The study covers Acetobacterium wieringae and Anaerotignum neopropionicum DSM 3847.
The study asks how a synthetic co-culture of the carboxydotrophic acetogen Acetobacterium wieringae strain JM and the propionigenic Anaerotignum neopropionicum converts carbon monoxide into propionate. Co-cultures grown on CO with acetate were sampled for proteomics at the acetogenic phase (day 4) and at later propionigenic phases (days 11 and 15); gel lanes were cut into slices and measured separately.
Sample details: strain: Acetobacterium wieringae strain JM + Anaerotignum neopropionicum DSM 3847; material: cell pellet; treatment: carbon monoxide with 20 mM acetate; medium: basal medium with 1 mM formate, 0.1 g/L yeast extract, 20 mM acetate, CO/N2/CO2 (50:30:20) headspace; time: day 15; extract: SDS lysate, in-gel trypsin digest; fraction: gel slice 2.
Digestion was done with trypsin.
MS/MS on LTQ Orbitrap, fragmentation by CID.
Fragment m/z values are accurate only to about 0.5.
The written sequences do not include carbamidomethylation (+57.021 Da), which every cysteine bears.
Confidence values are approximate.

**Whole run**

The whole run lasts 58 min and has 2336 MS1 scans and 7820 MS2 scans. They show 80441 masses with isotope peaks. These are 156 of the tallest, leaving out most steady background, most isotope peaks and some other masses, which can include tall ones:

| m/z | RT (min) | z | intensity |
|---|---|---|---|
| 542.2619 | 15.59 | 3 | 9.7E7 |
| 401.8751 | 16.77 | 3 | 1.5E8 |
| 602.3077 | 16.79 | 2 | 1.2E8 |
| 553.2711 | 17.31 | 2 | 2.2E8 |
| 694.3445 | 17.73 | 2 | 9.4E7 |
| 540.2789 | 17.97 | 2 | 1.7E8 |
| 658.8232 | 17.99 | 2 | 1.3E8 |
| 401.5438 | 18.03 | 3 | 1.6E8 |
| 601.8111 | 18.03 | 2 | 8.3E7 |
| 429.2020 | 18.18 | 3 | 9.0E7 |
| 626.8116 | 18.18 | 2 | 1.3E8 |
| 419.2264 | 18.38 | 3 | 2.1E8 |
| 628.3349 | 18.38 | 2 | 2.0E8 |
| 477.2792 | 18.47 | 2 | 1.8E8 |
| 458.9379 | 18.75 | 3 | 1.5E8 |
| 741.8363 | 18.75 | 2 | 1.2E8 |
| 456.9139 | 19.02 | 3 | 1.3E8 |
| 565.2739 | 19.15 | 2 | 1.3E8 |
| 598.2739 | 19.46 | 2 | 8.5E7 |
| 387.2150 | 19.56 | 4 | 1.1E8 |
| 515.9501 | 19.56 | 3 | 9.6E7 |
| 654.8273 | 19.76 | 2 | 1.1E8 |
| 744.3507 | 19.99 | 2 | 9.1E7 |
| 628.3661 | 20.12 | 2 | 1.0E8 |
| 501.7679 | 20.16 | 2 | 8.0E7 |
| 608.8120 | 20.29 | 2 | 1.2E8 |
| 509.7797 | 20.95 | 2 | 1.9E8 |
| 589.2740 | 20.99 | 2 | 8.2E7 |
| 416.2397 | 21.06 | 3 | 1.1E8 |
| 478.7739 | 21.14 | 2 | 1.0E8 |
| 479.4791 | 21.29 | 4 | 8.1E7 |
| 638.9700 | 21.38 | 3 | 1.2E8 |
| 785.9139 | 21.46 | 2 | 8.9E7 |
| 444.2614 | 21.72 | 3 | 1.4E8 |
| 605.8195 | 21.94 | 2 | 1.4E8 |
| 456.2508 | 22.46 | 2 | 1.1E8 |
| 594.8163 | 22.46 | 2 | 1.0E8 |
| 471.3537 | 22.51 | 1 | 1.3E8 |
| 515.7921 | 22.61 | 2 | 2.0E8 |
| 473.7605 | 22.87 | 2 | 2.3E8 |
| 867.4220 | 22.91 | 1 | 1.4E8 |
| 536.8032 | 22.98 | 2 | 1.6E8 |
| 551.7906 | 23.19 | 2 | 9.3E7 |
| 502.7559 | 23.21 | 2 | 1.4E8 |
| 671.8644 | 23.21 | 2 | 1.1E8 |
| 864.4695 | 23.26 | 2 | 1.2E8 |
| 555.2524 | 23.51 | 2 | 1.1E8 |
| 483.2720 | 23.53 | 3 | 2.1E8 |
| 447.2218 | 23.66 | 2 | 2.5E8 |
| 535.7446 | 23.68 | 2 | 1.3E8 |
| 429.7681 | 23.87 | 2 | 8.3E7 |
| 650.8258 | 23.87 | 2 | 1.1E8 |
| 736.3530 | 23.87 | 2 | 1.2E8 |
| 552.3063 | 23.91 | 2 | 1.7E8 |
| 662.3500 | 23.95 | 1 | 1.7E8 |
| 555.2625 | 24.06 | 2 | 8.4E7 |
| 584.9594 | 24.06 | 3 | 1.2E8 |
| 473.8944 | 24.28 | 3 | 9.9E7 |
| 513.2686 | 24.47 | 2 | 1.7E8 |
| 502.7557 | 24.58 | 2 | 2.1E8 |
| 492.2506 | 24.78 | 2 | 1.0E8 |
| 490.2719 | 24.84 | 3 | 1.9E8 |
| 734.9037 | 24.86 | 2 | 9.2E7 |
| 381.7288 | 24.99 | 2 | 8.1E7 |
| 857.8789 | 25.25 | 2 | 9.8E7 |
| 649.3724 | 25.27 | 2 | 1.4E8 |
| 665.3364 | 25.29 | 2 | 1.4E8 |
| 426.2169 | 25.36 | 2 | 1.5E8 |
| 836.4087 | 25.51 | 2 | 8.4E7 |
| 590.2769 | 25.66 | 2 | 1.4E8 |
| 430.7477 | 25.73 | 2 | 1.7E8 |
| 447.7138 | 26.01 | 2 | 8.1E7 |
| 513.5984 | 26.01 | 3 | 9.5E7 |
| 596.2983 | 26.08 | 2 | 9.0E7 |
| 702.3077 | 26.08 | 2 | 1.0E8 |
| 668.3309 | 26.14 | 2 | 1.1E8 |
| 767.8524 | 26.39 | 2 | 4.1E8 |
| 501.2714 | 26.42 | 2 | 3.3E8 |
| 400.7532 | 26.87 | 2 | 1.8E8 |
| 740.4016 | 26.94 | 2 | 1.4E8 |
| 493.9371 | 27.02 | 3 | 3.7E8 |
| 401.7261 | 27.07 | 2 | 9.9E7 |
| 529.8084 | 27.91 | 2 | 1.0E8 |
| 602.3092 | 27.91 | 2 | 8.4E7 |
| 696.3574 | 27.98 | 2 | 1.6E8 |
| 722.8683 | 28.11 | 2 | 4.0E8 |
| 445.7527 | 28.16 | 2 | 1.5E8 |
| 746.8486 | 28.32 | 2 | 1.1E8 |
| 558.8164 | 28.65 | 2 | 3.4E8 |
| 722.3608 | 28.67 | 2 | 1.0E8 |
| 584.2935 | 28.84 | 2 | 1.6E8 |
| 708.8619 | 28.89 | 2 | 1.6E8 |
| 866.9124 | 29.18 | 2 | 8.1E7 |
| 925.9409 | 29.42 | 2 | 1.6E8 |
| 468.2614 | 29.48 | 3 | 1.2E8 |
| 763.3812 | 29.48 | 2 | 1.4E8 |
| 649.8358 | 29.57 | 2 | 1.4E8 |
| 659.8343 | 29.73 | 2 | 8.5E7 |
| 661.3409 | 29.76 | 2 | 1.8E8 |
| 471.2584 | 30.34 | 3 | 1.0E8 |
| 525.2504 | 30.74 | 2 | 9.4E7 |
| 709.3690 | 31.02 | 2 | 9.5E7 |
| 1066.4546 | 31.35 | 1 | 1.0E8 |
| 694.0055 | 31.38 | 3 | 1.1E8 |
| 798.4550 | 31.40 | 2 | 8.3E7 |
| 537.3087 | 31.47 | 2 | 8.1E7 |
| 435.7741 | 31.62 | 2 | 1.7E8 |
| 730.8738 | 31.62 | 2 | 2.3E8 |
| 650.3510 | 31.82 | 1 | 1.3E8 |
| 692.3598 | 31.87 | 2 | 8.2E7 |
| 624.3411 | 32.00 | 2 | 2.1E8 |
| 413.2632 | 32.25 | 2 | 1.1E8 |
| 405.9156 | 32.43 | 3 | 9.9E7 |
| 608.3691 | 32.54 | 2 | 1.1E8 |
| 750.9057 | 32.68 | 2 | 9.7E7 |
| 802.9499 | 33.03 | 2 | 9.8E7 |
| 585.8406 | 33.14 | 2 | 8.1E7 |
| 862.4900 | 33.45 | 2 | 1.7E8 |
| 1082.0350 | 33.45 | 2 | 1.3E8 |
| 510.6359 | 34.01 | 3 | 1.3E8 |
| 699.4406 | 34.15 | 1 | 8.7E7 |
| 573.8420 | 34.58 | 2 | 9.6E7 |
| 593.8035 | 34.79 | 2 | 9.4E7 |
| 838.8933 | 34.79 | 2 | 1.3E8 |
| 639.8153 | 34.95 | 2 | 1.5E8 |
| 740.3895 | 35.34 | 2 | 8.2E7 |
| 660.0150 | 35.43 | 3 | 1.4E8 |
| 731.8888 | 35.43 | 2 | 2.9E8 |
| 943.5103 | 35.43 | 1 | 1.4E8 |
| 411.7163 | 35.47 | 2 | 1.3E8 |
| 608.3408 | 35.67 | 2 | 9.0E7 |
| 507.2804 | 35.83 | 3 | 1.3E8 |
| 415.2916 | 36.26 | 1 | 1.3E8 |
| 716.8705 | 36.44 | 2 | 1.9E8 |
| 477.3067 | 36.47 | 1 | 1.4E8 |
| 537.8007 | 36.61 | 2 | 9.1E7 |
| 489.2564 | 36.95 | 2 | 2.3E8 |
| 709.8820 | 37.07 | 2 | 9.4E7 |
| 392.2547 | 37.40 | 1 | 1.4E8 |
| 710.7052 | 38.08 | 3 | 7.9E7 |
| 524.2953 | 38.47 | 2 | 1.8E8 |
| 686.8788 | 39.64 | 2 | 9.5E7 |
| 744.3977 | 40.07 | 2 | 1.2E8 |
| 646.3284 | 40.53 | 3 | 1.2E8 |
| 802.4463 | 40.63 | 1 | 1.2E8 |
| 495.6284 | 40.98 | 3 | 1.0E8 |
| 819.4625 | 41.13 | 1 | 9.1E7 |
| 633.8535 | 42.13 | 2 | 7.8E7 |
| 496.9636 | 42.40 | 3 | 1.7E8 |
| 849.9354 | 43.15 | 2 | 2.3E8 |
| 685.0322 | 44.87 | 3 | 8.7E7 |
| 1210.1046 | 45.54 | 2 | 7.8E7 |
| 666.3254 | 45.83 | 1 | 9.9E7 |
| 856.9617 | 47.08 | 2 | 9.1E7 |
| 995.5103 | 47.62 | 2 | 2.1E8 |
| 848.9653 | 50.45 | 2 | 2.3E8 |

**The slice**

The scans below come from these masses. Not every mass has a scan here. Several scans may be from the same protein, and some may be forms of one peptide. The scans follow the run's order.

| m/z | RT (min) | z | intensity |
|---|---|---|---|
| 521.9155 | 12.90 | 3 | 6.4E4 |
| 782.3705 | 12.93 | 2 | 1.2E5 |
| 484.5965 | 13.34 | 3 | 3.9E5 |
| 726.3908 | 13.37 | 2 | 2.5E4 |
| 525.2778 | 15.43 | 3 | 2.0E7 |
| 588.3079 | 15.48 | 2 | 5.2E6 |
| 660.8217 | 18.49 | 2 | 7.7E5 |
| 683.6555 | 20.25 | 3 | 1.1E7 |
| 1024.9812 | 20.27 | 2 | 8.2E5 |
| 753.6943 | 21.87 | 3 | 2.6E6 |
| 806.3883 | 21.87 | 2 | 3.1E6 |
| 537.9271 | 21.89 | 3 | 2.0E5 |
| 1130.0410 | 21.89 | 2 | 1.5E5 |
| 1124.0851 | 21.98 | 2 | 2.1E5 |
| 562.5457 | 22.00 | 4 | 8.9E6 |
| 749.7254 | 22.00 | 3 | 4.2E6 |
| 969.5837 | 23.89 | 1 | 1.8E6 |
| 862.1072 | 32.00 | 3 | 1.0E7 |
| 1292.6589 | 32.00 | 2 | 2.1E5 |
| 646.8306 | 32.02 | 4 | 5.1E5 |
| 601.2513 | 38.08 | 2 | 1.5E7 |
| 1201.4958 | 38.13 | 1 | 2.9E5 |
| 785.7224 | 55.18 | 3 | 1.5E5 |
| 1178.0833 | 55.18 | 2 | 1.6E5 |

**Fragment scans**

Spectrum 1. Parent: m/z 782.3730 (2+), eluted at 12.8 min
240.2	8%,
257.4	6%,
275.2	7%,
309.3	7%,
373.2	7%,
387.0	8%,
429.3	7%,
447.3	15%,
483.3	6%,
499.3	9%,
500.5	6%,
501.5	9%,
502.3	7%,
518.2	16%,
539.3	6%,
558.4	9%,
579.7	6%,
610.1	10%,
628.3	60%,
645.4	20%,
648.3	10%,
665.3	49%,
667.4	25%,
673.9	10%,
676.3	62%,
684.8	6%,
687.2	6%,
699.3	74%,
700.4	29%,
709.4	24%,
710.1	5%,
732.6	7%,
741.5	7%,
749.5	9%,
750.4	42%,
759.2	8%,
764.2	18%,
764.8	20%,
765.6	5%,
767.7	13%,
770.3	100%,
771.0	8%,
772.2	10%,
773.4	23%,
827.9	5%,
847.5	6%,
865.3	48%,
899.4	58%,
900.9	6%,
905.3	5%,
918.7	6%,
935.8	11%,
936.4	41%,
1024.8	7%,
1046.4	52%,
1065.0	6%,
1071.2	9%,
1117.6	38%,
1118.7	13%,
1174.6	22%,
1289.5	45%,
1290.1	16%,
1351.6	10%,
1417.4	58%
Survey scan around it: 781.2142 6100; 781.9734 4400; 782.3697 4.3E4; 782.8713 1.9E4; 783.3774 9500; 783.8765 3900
Peak labels: 275.2 [y2], 373.2 [y3-NH3], 429.3 [y4-H2O], 447.3 [y4], 499.3 [b5], 518.2 [y5], 628.3 [b6], 645.4 [b13++], 648.3 [y6-NH3], 665.3 [y6], 667.4 [y13-H2O++], 676.3 [y13++], 699.3 [b7], 700.4 [b7 13C], 709.4 [b14++], 770.3 [b8], 773.4 [precursor-H2O++], 865.3 [y8], 899.4 [b9], 936.4 [y9], 1046.4 [b10], 1117.6 [b11], 1118.7 [b11 13C], 1174.6 [b12], 1289.5 [b13], 1351.6 [y13]
Peptide candidates:
#1 IVSKAEAAEM(+15.99)AGDQQ (prob. 0.99)

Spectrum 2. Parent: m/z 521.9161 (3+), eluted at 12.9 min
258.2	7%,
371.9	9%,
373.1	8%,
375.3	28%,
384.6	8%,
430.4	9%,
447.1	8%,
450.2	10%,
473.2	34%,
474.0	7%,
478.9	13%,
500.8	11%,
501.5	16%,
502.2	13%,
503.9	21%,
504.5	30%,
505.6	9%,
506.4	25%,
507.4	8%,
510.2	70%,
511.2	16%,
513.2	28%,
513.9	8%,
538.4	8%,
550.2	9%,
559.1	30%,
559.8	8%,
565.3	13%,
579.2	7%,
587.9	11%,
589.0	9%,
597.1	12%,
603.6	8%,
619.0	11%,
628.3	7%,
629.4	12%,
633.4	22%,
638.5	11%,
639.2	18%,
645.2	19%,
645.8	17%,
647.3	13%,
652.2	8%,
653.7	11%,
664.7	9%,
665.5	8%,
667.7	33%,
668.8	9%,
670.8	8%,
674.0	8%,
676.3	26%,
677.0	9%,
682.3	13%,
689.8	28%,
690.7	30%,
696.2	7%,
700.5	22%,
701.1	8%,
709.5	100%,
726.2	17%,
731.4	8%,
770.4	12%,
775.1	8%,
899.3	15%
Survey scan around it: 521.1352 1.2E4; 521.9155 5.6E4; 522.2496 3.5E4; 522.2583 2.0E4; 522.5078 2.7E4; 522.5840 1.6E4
Same neutral mass as scan 1, in a different charge state and at about the same time. Shared peaks include that scan's b6, b8, b13++, b14++, y4 and y13++.
Peak labels: 258.2 [y2-NH3], 447.1 [y4], 450.2 [b9++], 587.9 [b12++], 628.3 [b6], 645.2 [b13++], 647.3 [y6-H2O], 676.3 [y13++], 709.5 [b14++], 726.2 [y14++], 770.4 [b8]
Peptide candidates:
#1 IVSKAEAAEM(+15.99)AGDQQ (prob. 0.99)

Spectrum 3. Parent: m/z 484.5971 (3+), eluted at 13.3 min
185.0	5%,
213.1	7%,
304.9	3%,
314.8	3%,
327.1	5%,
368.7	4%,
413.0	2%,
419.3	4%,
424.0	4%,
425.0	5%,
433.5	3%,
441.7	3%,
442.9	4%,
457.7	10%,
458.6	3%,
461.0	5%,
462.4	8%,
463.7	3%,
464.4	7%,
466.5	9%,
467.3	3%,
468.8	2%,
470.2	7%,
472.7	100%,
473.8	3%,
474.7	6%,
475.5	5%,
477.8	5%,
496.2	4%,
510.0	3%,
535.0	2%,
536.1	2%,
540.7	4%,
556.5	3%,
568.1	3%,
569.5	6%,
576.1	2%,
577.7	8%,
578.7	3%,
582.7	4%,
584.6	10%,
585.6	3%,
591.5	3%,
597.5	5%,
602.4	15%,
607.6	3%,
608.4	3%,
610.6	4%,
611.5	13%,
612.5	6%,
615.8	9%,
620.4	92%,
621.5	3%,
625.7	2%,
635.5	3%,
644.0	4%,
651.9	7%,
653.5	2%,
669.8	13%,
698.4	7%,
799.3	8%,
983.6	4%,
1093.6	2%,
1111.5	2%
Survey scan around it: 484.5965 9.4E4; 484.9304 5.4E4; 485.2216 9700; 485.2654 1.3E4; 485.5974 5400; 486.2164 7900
Peak labels: 496.2 [y4], 611.5 [y11-H2O++], 620.4 [y11++], 669.8 [y12++], 698.4 [y6], 799.3 [y7], 983.6 [y9], 1111.5 [y10]
Peptide candidates:
#1 IVKQPSTTTAYDK (prob. 0.99)

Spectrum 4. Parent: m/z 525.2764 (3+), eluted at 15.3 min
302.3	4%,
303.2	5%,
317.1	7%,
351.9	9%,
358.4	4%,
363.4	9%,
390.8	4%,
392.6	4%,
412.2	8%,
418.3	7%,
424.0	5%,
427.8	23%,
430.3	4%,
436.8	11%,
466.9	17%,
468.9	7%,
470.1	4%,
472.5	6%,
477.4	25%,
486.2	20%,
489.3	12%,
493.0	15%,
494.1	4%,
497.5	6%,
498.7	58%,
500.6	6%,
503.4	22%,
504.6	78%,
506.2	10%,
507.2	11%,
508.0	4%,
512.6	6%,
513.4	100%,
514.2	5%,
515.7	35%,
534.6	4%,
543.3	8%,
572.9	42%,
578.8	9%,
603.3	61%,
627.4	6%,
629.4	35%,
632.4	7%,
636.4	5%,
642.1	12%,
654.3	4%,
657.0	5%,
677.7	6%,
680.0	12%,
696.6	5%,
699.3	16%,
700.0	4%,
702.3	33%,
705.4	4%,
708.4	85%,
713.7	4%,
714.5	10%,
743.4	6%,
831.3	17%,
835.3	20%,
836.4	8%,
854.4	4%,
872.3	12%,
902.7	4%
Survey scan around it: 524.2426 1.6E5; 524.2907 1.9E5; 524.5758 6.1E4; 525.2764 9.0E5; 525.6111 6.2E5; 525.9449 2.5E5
Peak labels: 303.2 [y3], 317.1 [b4], 351.9 [y7++], 412.2 [b5-H2O], 418.3 [y4], 427.8 [b9-H2O++], 430.3 [b5], 436.8 [b9++], 477.4 [b10-H2O++], 486.2 [b10++], 489.3 [y5], 506.2 [y15+++], 515.7 [y10++], 543.3 [b11++], 572.9 [y11++], 578.8 [b12++], 603.3 [y6], 629.4 [y12++], 636.4 [b13++], 654.3 [b7-H2O], 680.0 [y13++], 699.3 [y14-H2O++], 702.3 [y7], 708.4 [y14++], 714.5 [b15++], 743.4 [b8], 831.3 [y8], 854.4 [b9-H2O], 872.3 [b9]
Peptide candidates:
#1 GTGTINKAEVNADGVK (prob. 0.99)

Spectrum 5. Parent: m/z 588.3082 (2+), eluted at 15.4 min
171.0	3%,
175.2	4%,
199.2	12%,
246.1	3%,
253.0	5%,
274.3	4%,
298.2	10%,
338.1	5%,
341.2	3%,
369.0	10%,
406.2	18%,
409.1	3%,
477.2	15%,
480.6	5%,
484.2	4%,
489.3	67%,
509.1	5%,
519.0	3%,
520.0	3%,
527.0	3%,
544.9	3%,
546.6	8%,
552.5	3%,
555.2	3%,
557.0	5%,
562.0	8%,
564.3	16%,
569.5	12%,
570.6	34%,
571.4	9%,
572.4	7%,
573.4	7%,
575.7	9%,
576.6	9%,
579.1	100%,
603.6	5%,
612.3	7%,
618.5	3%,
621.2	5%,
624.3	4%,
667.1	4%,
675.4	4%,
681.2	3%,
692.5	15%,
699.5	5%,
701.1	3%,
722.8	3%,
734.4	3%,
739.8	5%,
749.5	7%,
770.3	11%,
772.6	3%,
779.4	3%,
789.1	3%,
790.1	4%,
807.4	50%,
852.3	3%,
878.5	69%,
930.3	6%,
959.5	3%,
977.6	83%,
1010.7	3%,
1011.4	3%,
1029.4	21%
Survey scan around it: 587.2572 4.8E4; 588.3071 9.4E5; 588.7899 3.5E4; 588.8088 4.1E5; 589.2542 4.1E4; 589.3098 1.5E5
Peak labels: 171.0 [a2], 199.2 [b2], 246.1 [y2], 298.2 [b3], 341.2 [a4], 369.0 [b4], 406.2 [y3], 477.2 [y4], 484.2 [b5], 489.3 [y9++], 564.3 [y5], 579.1 [precursor-H2O++], 612.3 [b6], 675.4 [y6-NH3], 692.5 [y6], 699.5 [b7], 770.3 [b8], 807.4 [y7], 878.5 [y8], 930.3 [b9], 959.5 [y9-H2O], 977.6 [y9], 1011.4 [b10-H2O], 1029.4 [b10]
Peptide candidates:
#1 VVVADQSACVK (prob. 0.99)

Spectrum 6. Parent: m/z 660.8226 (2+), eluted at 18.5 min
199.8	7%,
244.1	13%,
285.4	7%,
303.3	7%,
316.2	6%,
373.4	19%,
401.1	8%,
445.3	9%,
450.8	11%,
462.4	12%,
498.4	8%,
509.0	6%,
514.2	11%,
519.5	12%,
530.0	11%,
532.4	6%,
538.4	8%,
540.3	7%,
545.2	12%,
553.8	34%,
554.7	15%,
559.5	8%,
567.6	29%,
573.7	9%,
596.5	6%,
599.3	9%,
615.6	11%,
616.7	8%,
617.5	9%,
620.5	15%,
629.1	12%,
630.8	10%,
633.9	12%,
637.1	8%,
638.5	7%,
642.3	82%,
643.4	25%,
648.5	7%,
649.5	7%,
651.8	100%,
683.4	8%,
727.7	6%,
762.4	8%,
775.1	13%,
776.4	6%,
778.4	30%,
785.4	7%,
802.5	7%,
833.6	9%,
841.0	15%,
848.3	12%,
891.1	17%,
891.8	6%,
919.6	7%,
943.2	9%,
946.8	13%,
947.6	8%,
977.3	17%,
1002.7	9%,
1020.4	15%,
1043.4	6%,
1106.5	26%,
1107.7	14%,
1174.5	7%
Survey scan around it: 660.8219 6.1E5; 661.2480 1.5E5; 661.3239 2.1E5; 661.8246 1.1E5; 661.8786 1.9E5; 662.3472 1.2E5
Peak labels: 445.3 [y4-NH3], 462.4 [y4], 519.5 [y5], 620.5 [y6], 651.8 [precursor-H2O++], 683.4 [b7-H2O], 778.4 [y8], 785.4 [b8-NH3], 802.5 [b8], 891.8 [y9], 1002.7 [y10-H2O]
Peptide candidates:
#1 NGEELGTTGSSLR (prob. 0.99)

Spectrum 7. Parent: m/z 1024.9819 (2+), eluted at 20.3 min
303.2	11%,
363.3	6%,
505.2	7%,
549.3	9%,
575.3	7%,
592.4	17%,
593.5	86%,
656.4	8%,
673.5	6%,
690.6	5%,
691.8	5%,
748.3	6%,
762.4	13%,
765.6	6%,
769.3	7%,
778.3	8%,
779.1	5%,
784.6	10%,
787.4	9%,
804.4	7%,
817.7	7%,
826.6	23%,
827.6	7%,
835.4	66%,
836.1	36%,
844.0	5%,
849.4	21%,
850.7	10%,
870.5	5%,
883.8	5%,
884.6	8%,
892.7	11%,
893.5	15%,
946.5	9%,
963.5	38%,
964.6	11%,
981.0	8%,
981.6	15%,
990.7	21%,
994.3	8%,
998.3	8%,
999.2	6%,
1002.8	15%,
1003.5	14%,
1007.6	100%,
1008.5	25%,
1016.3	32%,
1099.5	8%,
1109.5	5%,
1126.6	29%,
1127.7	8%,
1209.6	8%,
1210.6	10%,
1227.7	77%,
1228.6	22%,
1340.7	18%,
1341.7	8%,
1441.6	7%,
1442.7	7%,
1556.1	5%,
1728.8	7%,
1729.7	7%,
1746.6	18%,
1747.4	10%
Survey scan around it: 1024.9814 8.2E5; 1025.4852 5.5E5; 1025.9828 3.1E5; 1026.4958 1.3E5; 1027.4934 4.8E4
Peak labels: 303.2 [y2], 505.2 [y4], 575.3 [y5-NH3], 592.4 [y5], 762.4 [y7], 778.3 [y15++], 804.4 [b8-H2O], 826.6 [y16-H2O++], 835.4 [y16++], 849.4 [y8], 946.5 [y9-NH3], 963.5 [y9], 964.6 [y9 13C], 1016.3 [precursor-H2O++], 1126.6 [y10], 1127.7 [y10 13C], 1209.6 [y11-H2O], 1210.6 [y11-NH3], 1227.7 [y11], 1228.6 [y11 13C], 1340.7 [y12], 1341.7 [y12 13C], 1728.8 [b17-H2O]
Peptide candidates:
#1 TYDNGGTITYNSGLSSDRK (prob. 0.99)

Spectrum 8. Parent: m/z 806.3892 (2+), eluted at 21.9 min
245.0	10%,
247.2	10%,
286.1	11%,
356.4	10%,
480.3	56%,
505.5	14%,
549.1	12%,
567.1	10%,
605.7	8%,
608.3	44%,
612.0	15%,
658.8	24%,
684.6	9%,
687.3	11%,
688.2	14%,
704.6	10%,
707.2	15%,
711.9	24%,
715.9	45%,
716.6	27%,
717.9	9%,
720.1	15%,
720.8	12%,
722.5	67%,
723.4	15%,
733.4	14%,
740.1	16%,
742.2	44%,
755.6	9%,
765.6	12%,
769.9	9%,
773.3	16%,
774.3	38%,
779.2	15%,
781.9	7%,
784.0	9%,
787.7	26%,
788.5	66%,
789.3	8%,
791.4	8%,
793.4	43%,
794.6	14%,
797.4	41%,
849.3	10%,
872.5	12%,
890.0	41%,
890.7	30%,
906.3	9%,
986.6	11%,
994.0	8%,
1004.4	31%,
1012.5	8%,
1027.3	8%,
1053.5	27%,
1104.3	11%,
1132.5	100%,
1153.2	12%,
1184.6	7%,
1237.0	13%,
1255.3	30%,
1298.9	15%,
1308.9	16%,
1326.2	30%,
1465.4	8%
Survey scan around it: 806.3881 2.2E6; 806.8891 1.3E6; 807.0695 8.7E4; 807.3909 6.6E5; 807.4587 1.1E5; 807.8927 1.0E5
Peak labels: 286.1 [b3], 480.3 [y5], 608.3 [y6], 688.2 [b7-H2O], 715.9 [b15++], 722.5 [y7], 723.4 [y7 13C], 791.4 [a8], 793.4 [y8], 794.6 [y8 13C], 797.4 [precursor-H2O++], 872.5 [b9-H2O], 906.3 [y9], 1004.4 [b10], 1053.5 [y10], 1132.5 [b11], 1255.3 [y12]
Peptide candidates:
#1 TALASDM(+15.99)LANKPSGGY (prob. 0.99)

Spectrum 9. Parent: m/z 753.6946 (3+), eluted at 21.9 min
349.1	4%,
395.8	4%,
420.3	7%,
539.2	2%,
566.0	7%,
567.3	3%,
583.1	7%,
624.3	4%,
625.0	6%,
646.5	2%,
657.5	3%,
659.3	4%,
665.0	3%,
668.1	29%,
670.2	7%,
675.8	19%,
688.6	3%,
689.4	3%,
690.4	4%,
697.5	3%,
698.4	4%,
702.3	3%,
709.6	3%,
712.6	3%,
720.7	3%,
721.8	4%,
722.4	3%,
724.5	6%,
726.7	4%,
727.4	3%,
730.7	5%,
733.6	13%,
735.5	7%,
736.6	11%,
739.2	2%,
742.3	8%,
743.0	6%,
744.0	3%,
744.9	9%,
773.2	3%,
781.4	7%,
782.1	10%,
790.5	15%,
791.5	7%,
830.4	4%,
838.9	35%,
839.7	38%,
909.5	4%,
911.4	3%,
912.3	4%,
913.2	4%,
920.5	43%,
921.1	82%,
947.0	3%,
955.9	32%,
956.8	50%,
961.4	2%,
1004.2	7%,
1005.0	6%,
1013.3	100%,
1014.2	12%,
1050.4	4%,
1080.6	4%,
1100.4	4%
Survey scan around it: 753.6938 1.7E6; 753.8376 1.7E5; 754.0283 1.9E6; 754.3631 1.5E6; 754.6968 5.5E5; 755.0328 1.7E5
Peak labels: 349.1 [b3], 420.3 [b4], 567.3 [y10++], 668.1 [y12++], 675.8 [y18+++], 698.4 [b6], 735.5 [b13++], 781.4 [y14++], 790.5 [y7], 791.5 [y7 13C], 838.9 [y15++], 920.5 [y16++], 955.9 [y17++], 1013.3 [y18++]
Peptide candidates:
#1 AYNAYDNLSNNTKPTYNPAK (prob. 0.99)

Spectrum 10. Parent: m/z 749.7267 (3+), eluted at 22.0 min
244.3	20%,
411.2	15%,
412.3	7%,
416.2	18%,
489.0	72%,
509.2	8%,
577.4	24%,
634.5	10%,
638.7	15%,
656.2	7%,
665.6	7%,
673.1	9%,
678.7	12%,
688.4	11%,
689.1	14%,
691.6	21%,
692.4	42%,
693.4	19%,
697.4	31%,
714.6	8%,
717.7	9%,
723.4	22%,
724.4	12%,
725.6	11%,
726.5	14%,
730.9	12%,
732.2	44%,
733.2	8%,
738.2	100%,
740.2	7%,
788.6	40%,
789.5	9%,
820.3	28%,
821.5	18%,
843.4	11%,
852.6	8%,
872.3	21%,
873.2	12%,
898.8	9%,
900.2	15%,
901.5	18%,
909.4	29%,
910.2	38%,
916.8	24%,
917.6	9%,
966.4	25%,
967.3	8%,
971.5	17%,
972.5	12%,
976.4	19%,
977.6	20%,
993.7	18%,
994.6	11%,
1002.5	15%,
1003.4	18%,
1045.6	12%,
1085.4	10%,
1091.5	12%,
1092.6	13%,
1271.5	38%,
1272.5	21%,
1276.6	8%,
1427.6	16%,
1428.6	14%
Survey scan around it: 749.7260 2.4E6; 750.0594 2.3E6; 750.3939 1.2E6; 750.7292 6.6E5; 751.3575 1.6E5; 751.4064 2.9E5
Compared with scan 4, this peptide measures about 673.35 Da heavier. Shared peaks include scan 4's b9 and b15++. Shifted by that mass, divided by the ion's charge: that scan's y3 to 976.4 (y9 here), y4 to 1091.5 (y10 here), y6 to 1276.6 (y12 here), y7++ to 688.4 (y13++ here), y10++ to 852.6 (y16++ here).
Peak labels: 244.3 [y2], 416.2 [y4], 489.0 [y9++], 638.7 [y12++], 688.4 [y13++], 692.4 [y6], 693.4 [y6 13C], 697.4 [y20+++], 714.6 [b15++], 730.9 [y21+++], 788.6 [y15++], 820.3 [y7], 821.5 [y7 13C], 852.6 [y16++], 872.3 [b9], 873.2 [b9 13C], 901.5 [y8-H2O], 909.4 [y17++], 916.8 [b18++], 966.4 [y18++], 971.5 [b10], 972.5 [b10 13C], 976.4 [y9], 1002.5 [b20++], 1085.4 [b11], 1091.5 [y10], 1271.5 [b13], 1272.5 [b13 13C], 1276.6 [y12], 1427.6 [b15], 1428.6 [b15 13C]
Peptide candidates:
#1 GTGTINKAEVNADGVKFETAPK (prob. 0.99)

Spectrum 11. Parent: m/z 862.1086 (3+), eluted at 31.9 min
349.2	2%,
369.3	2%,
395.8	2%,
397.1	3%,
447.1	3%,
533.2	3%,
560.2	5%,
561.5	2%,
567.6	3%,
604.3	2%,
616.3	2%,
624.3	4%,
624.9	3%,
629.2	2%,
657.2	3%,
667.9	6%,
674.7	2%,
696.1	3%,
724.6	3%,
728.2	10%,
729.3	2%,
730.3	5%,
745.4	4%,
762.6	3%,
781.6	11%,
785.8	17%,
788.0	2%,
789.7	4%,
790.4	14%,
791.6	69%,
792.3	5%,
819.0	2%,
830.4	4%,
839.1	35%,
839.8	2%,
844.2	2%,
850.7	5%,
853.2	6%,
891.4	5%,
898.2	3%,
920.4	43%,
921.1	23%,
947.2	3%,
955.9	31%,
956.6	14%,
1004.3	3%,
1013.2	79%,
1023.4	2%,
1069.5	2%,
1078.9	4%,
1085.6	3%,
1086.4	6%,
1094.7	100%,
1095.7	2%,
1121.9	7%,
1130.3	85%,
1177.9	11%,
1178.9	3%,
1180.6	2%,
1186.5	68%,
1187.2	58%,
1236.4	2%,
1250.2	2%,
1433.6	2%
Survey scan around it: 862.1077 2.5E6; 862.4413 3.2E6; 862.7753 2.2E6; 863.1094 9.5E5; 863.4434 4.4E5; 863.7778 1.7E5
Compared with scan 9, this peptide measures about 325.24 Da heavier. The peaks in common include that scan's y7, y12++, y14++, y15++, y16++, y17++ and y18++. Moved by the same mass, divided by the ion's charge: scan 9's b4 to 745.4 (b7 here), b6 to 1023.4 (b9 here), b13++ to 898.2 (b16++ here).
Peak labels: 395.8 [y7++], 397.1 [b4], 624.3 [y11++], 667.9 [y12++], 728.2 [b7-NH3], 729.3 [b7-NH3 13C], 745.4 [b7], 781.6 [y14++], 785.8 [y21-H2O+++ or y21-NH3+++], 790.4 [y7], 791.6 [y21+++], 839.1 [y15++], 891.4 [b8-NH3], 898.2 [b16++], 920.4 [y16++], 955.9 [y17++], 1013.2 [y18++], 1023.4 [b9], 1094.7 [y19++], 1130.3 [y20++], 1177.9 [y21-H2O++ or y21-NH3++], 1186.5 [y21++], 1236.4 [y22++]
Peptide candidates:
#1 LVLAYNAYDNLSNNTKPTYNPAK (prob. 0.99)

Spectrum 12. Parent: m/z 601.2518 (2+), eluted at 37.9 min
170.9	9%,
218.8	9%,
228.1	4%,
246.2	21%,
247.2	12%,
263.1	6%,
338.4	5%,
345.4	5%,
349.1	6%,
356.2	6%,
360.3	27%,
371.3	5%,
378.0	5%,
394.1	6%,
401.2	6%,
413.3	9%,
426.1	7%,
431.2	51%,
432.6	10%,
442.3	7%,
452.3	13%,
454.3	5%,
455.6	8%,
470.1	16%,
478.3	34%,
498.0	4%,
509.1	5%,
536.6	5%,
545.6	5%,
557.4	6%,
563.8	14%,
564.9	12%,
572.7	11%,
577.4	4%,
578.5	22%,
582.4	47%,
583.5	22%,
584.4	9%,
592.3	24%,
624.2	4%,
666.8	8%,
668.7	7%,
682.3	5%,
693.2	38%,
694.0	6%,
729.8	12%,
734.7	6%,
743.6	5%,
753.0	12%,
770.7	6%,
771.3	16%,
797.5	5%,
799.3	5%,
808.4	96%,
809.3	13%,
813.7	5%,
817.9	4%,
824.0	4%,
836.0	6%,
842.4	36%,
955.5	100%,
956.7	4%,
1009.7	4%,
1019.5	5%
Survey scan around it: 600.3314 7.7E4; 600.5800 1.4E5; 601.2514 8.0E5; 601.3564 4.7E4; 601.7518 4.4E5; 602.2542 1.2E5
Peak labels: 246.2 [y2], 247.2 [b2], 360.3 [y3], 413.3 [y4-H2O], 431.2 [y4], 478.3 [y8++], 509.1 [b4], 578.5 [y5], 592.3 [precursor-H2O++], 624.2 [b5], 693.2 [y6], 771.3 [b6], 808.4 [y7], 809.3 [y7 13C], 842.4 [b7], 955.5 [y8], 956.7 [y8 13C]
Peptide candidates:
#1 DMFDDFANAR (prob. 0.99)

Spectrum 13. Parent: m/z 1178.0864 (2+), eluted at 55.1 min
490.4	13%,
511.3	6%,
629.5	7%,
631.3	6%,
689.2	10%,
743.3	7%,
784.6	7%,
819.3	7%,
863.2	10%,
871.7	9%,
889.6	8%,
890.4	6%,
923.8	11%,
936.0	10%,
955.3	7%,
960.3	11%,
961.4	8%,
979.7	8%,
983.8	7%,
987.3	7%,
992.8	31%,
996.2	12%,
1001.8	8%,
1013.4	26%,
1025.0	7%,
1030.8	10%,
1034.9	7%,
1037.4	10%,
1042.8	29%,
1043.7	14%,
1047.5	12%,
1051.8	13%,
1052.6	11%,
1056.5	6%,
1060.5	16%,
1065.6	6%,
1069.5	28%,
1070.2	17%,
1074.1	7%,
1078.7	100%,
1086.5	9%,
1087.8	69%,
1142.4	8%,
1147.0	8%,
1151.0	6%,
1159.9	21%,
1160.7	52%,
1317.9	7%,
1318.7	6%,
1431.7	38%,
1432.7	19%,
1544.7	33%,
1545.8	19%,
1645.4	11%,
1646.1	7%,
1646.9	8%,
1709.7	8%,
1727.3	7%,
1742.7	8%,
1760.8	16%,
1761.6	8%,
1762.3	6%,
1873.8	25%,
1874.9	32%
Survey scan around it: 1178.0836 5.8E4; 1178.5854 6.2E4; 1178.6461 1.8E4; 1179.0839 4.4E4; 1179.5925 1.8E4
Peak labels: 960.3 [b9], 961.4 [b9 13C], 1037.4 [y9], 1047.5 [b10], 1087.8 [b21++], 1142.4 [b11-H2O], 1160.7 [b11], 1431.7 [b14], 1432.7 [b14 13C], 1544.7 [b15], 1545.8 [b15 13C], 1709.7 [y16-NH3], 1742.7 [b17-H2O], 1760.8 [b17], 1761.6 [b17 13C], 1873.8 [b18], 1874.9 [b18 13C]
Peptide candidates:
#1 SPSGHYPYASLGTLLTDIQTAY (prob. 0.99)

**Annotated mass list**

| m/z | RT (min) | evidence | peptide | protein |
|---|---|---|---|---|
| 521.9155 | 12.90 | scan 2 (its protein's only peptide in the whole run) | IVSKAEAAEM(+15.99)AGDQQ | rplP (rests on one peptide) |
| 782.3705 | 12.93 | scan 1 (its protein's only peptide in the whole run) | IVSKAEAAEM(+15.99)AGDQQ | rplP (rests on one peptide) |
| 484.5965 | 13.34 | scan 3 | IVKQPSTTTAYDK | Clostridial hydrophobic W (A0A5D0WVC5) |
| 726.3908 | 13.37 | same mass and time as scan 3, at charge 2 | IVKQPSTTTAYDK | Clostridial hydrophobic W (A0A5D0WVC5) |
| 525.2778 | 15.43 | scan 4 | GTGTINKAEVNADGVK | Clostridial hydrophobic W (A0A5D0WVC5) |
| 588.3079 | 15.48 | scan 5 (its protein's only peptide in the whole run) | VVVADQSACVK | dmsB (rests on one peptide) |
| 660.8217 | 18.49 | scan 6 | NGEELGTTGSSLR | Clostridial hydrophobic W (A0A5D0WVC5) |
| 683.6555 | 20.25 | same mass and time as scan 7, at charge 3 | TYDNGGTITYNSGLSSDRK | Clostridial hydrophobic W (A0A5D0WVC5) |
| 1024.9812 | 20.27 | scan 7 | TYDNGGTITYNSGLSSDRK | Clostridial hydrophobic W (A0A5D0WVC5) |
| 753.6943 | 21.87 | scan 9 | AYNAYDNLSNNTKPTYNPAK | Clostridial hydrophobic W (A0A5D0WVC5) |
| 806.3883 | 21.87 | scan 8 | TALASDM(+15.99)LANKPSGGY | Clostridial hydrophobic W (A0A5D0WVC5) |
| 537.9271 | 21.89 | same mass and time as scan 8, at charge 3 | TALASDM(+15.99)LANKPSGGY | Clostridial hydrophobic W (A0A5D0WVC5) |
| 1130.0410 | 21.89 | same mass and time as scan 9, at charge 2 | AYNAYDNLSNNTKPTYNPAK | Clostridial hydrophobic W (A0A5D0WVC5) |
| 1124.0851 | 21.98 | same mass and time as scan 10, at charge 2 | GTGTINKAEVNADGVKFETAPK | Clostridial hydrophobic W (A0A5D0WVC5) |
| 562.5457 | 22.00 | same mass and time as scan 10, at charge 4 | GTGTINKAEVNADGVKFETAPK | Clostridial hydrophobic W (A0A5D0WVC5) |
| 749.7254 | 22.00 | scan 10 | GTGTINKAEVNADGVKFETAPK | Clostridial hydrophobic W (A0A5D0WVC5) |
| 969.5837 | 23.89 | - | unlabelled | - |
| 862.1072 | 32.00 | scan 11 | LVLAYNAYDNLSNNTKPTYNPAK | Clostridial hydrophobic W (A0A5D0WVC5) |
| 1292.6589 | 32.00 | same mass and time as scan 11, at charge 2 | LVLAYNAYDNLSNNTKPTYNPAK | Clostridial hydrophobic W (A0A5D0WVC5) |
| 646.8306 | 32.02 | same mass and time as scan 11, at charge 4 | LVLAYNAYDNLSNNTKPTYNPAK | Clostridial hydrophobic W (A0A5D0WVC5) |
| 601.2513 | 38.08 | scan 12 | DMFDDFANAR | Clostridial hydrophobic W (A0A5D0WVC5) |
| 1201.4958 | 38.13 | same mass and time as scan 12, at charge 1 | DMFDDFANAR | Clostridial hydrophobic W (A0A5D0WVC5) |
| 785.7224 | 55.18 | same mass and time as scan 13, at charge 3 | SPSGHYPYASLGTLLTDIQTAY | Clostridial hydrophobic W (A0A5D0WVC5) |
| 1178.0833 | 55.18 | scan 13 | SPSGHYPYASLGTLLTDIQTAY | Clostridial hydrophobic W (A0A5D0WVC5) |

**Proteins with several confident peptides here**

- Scans 3, 4, 6, 7, 8, 9, 10, 11, 12 and 13: 10 peptides of Clostridial hydrophobic W (FXB42_00070, A0A5D0WVC5, Acetobacterium wieringae). These scans cover residues 163-175, 183-195, 366-387, 458-492, 500-509, 565-587 and 597-618 of its 621 residues.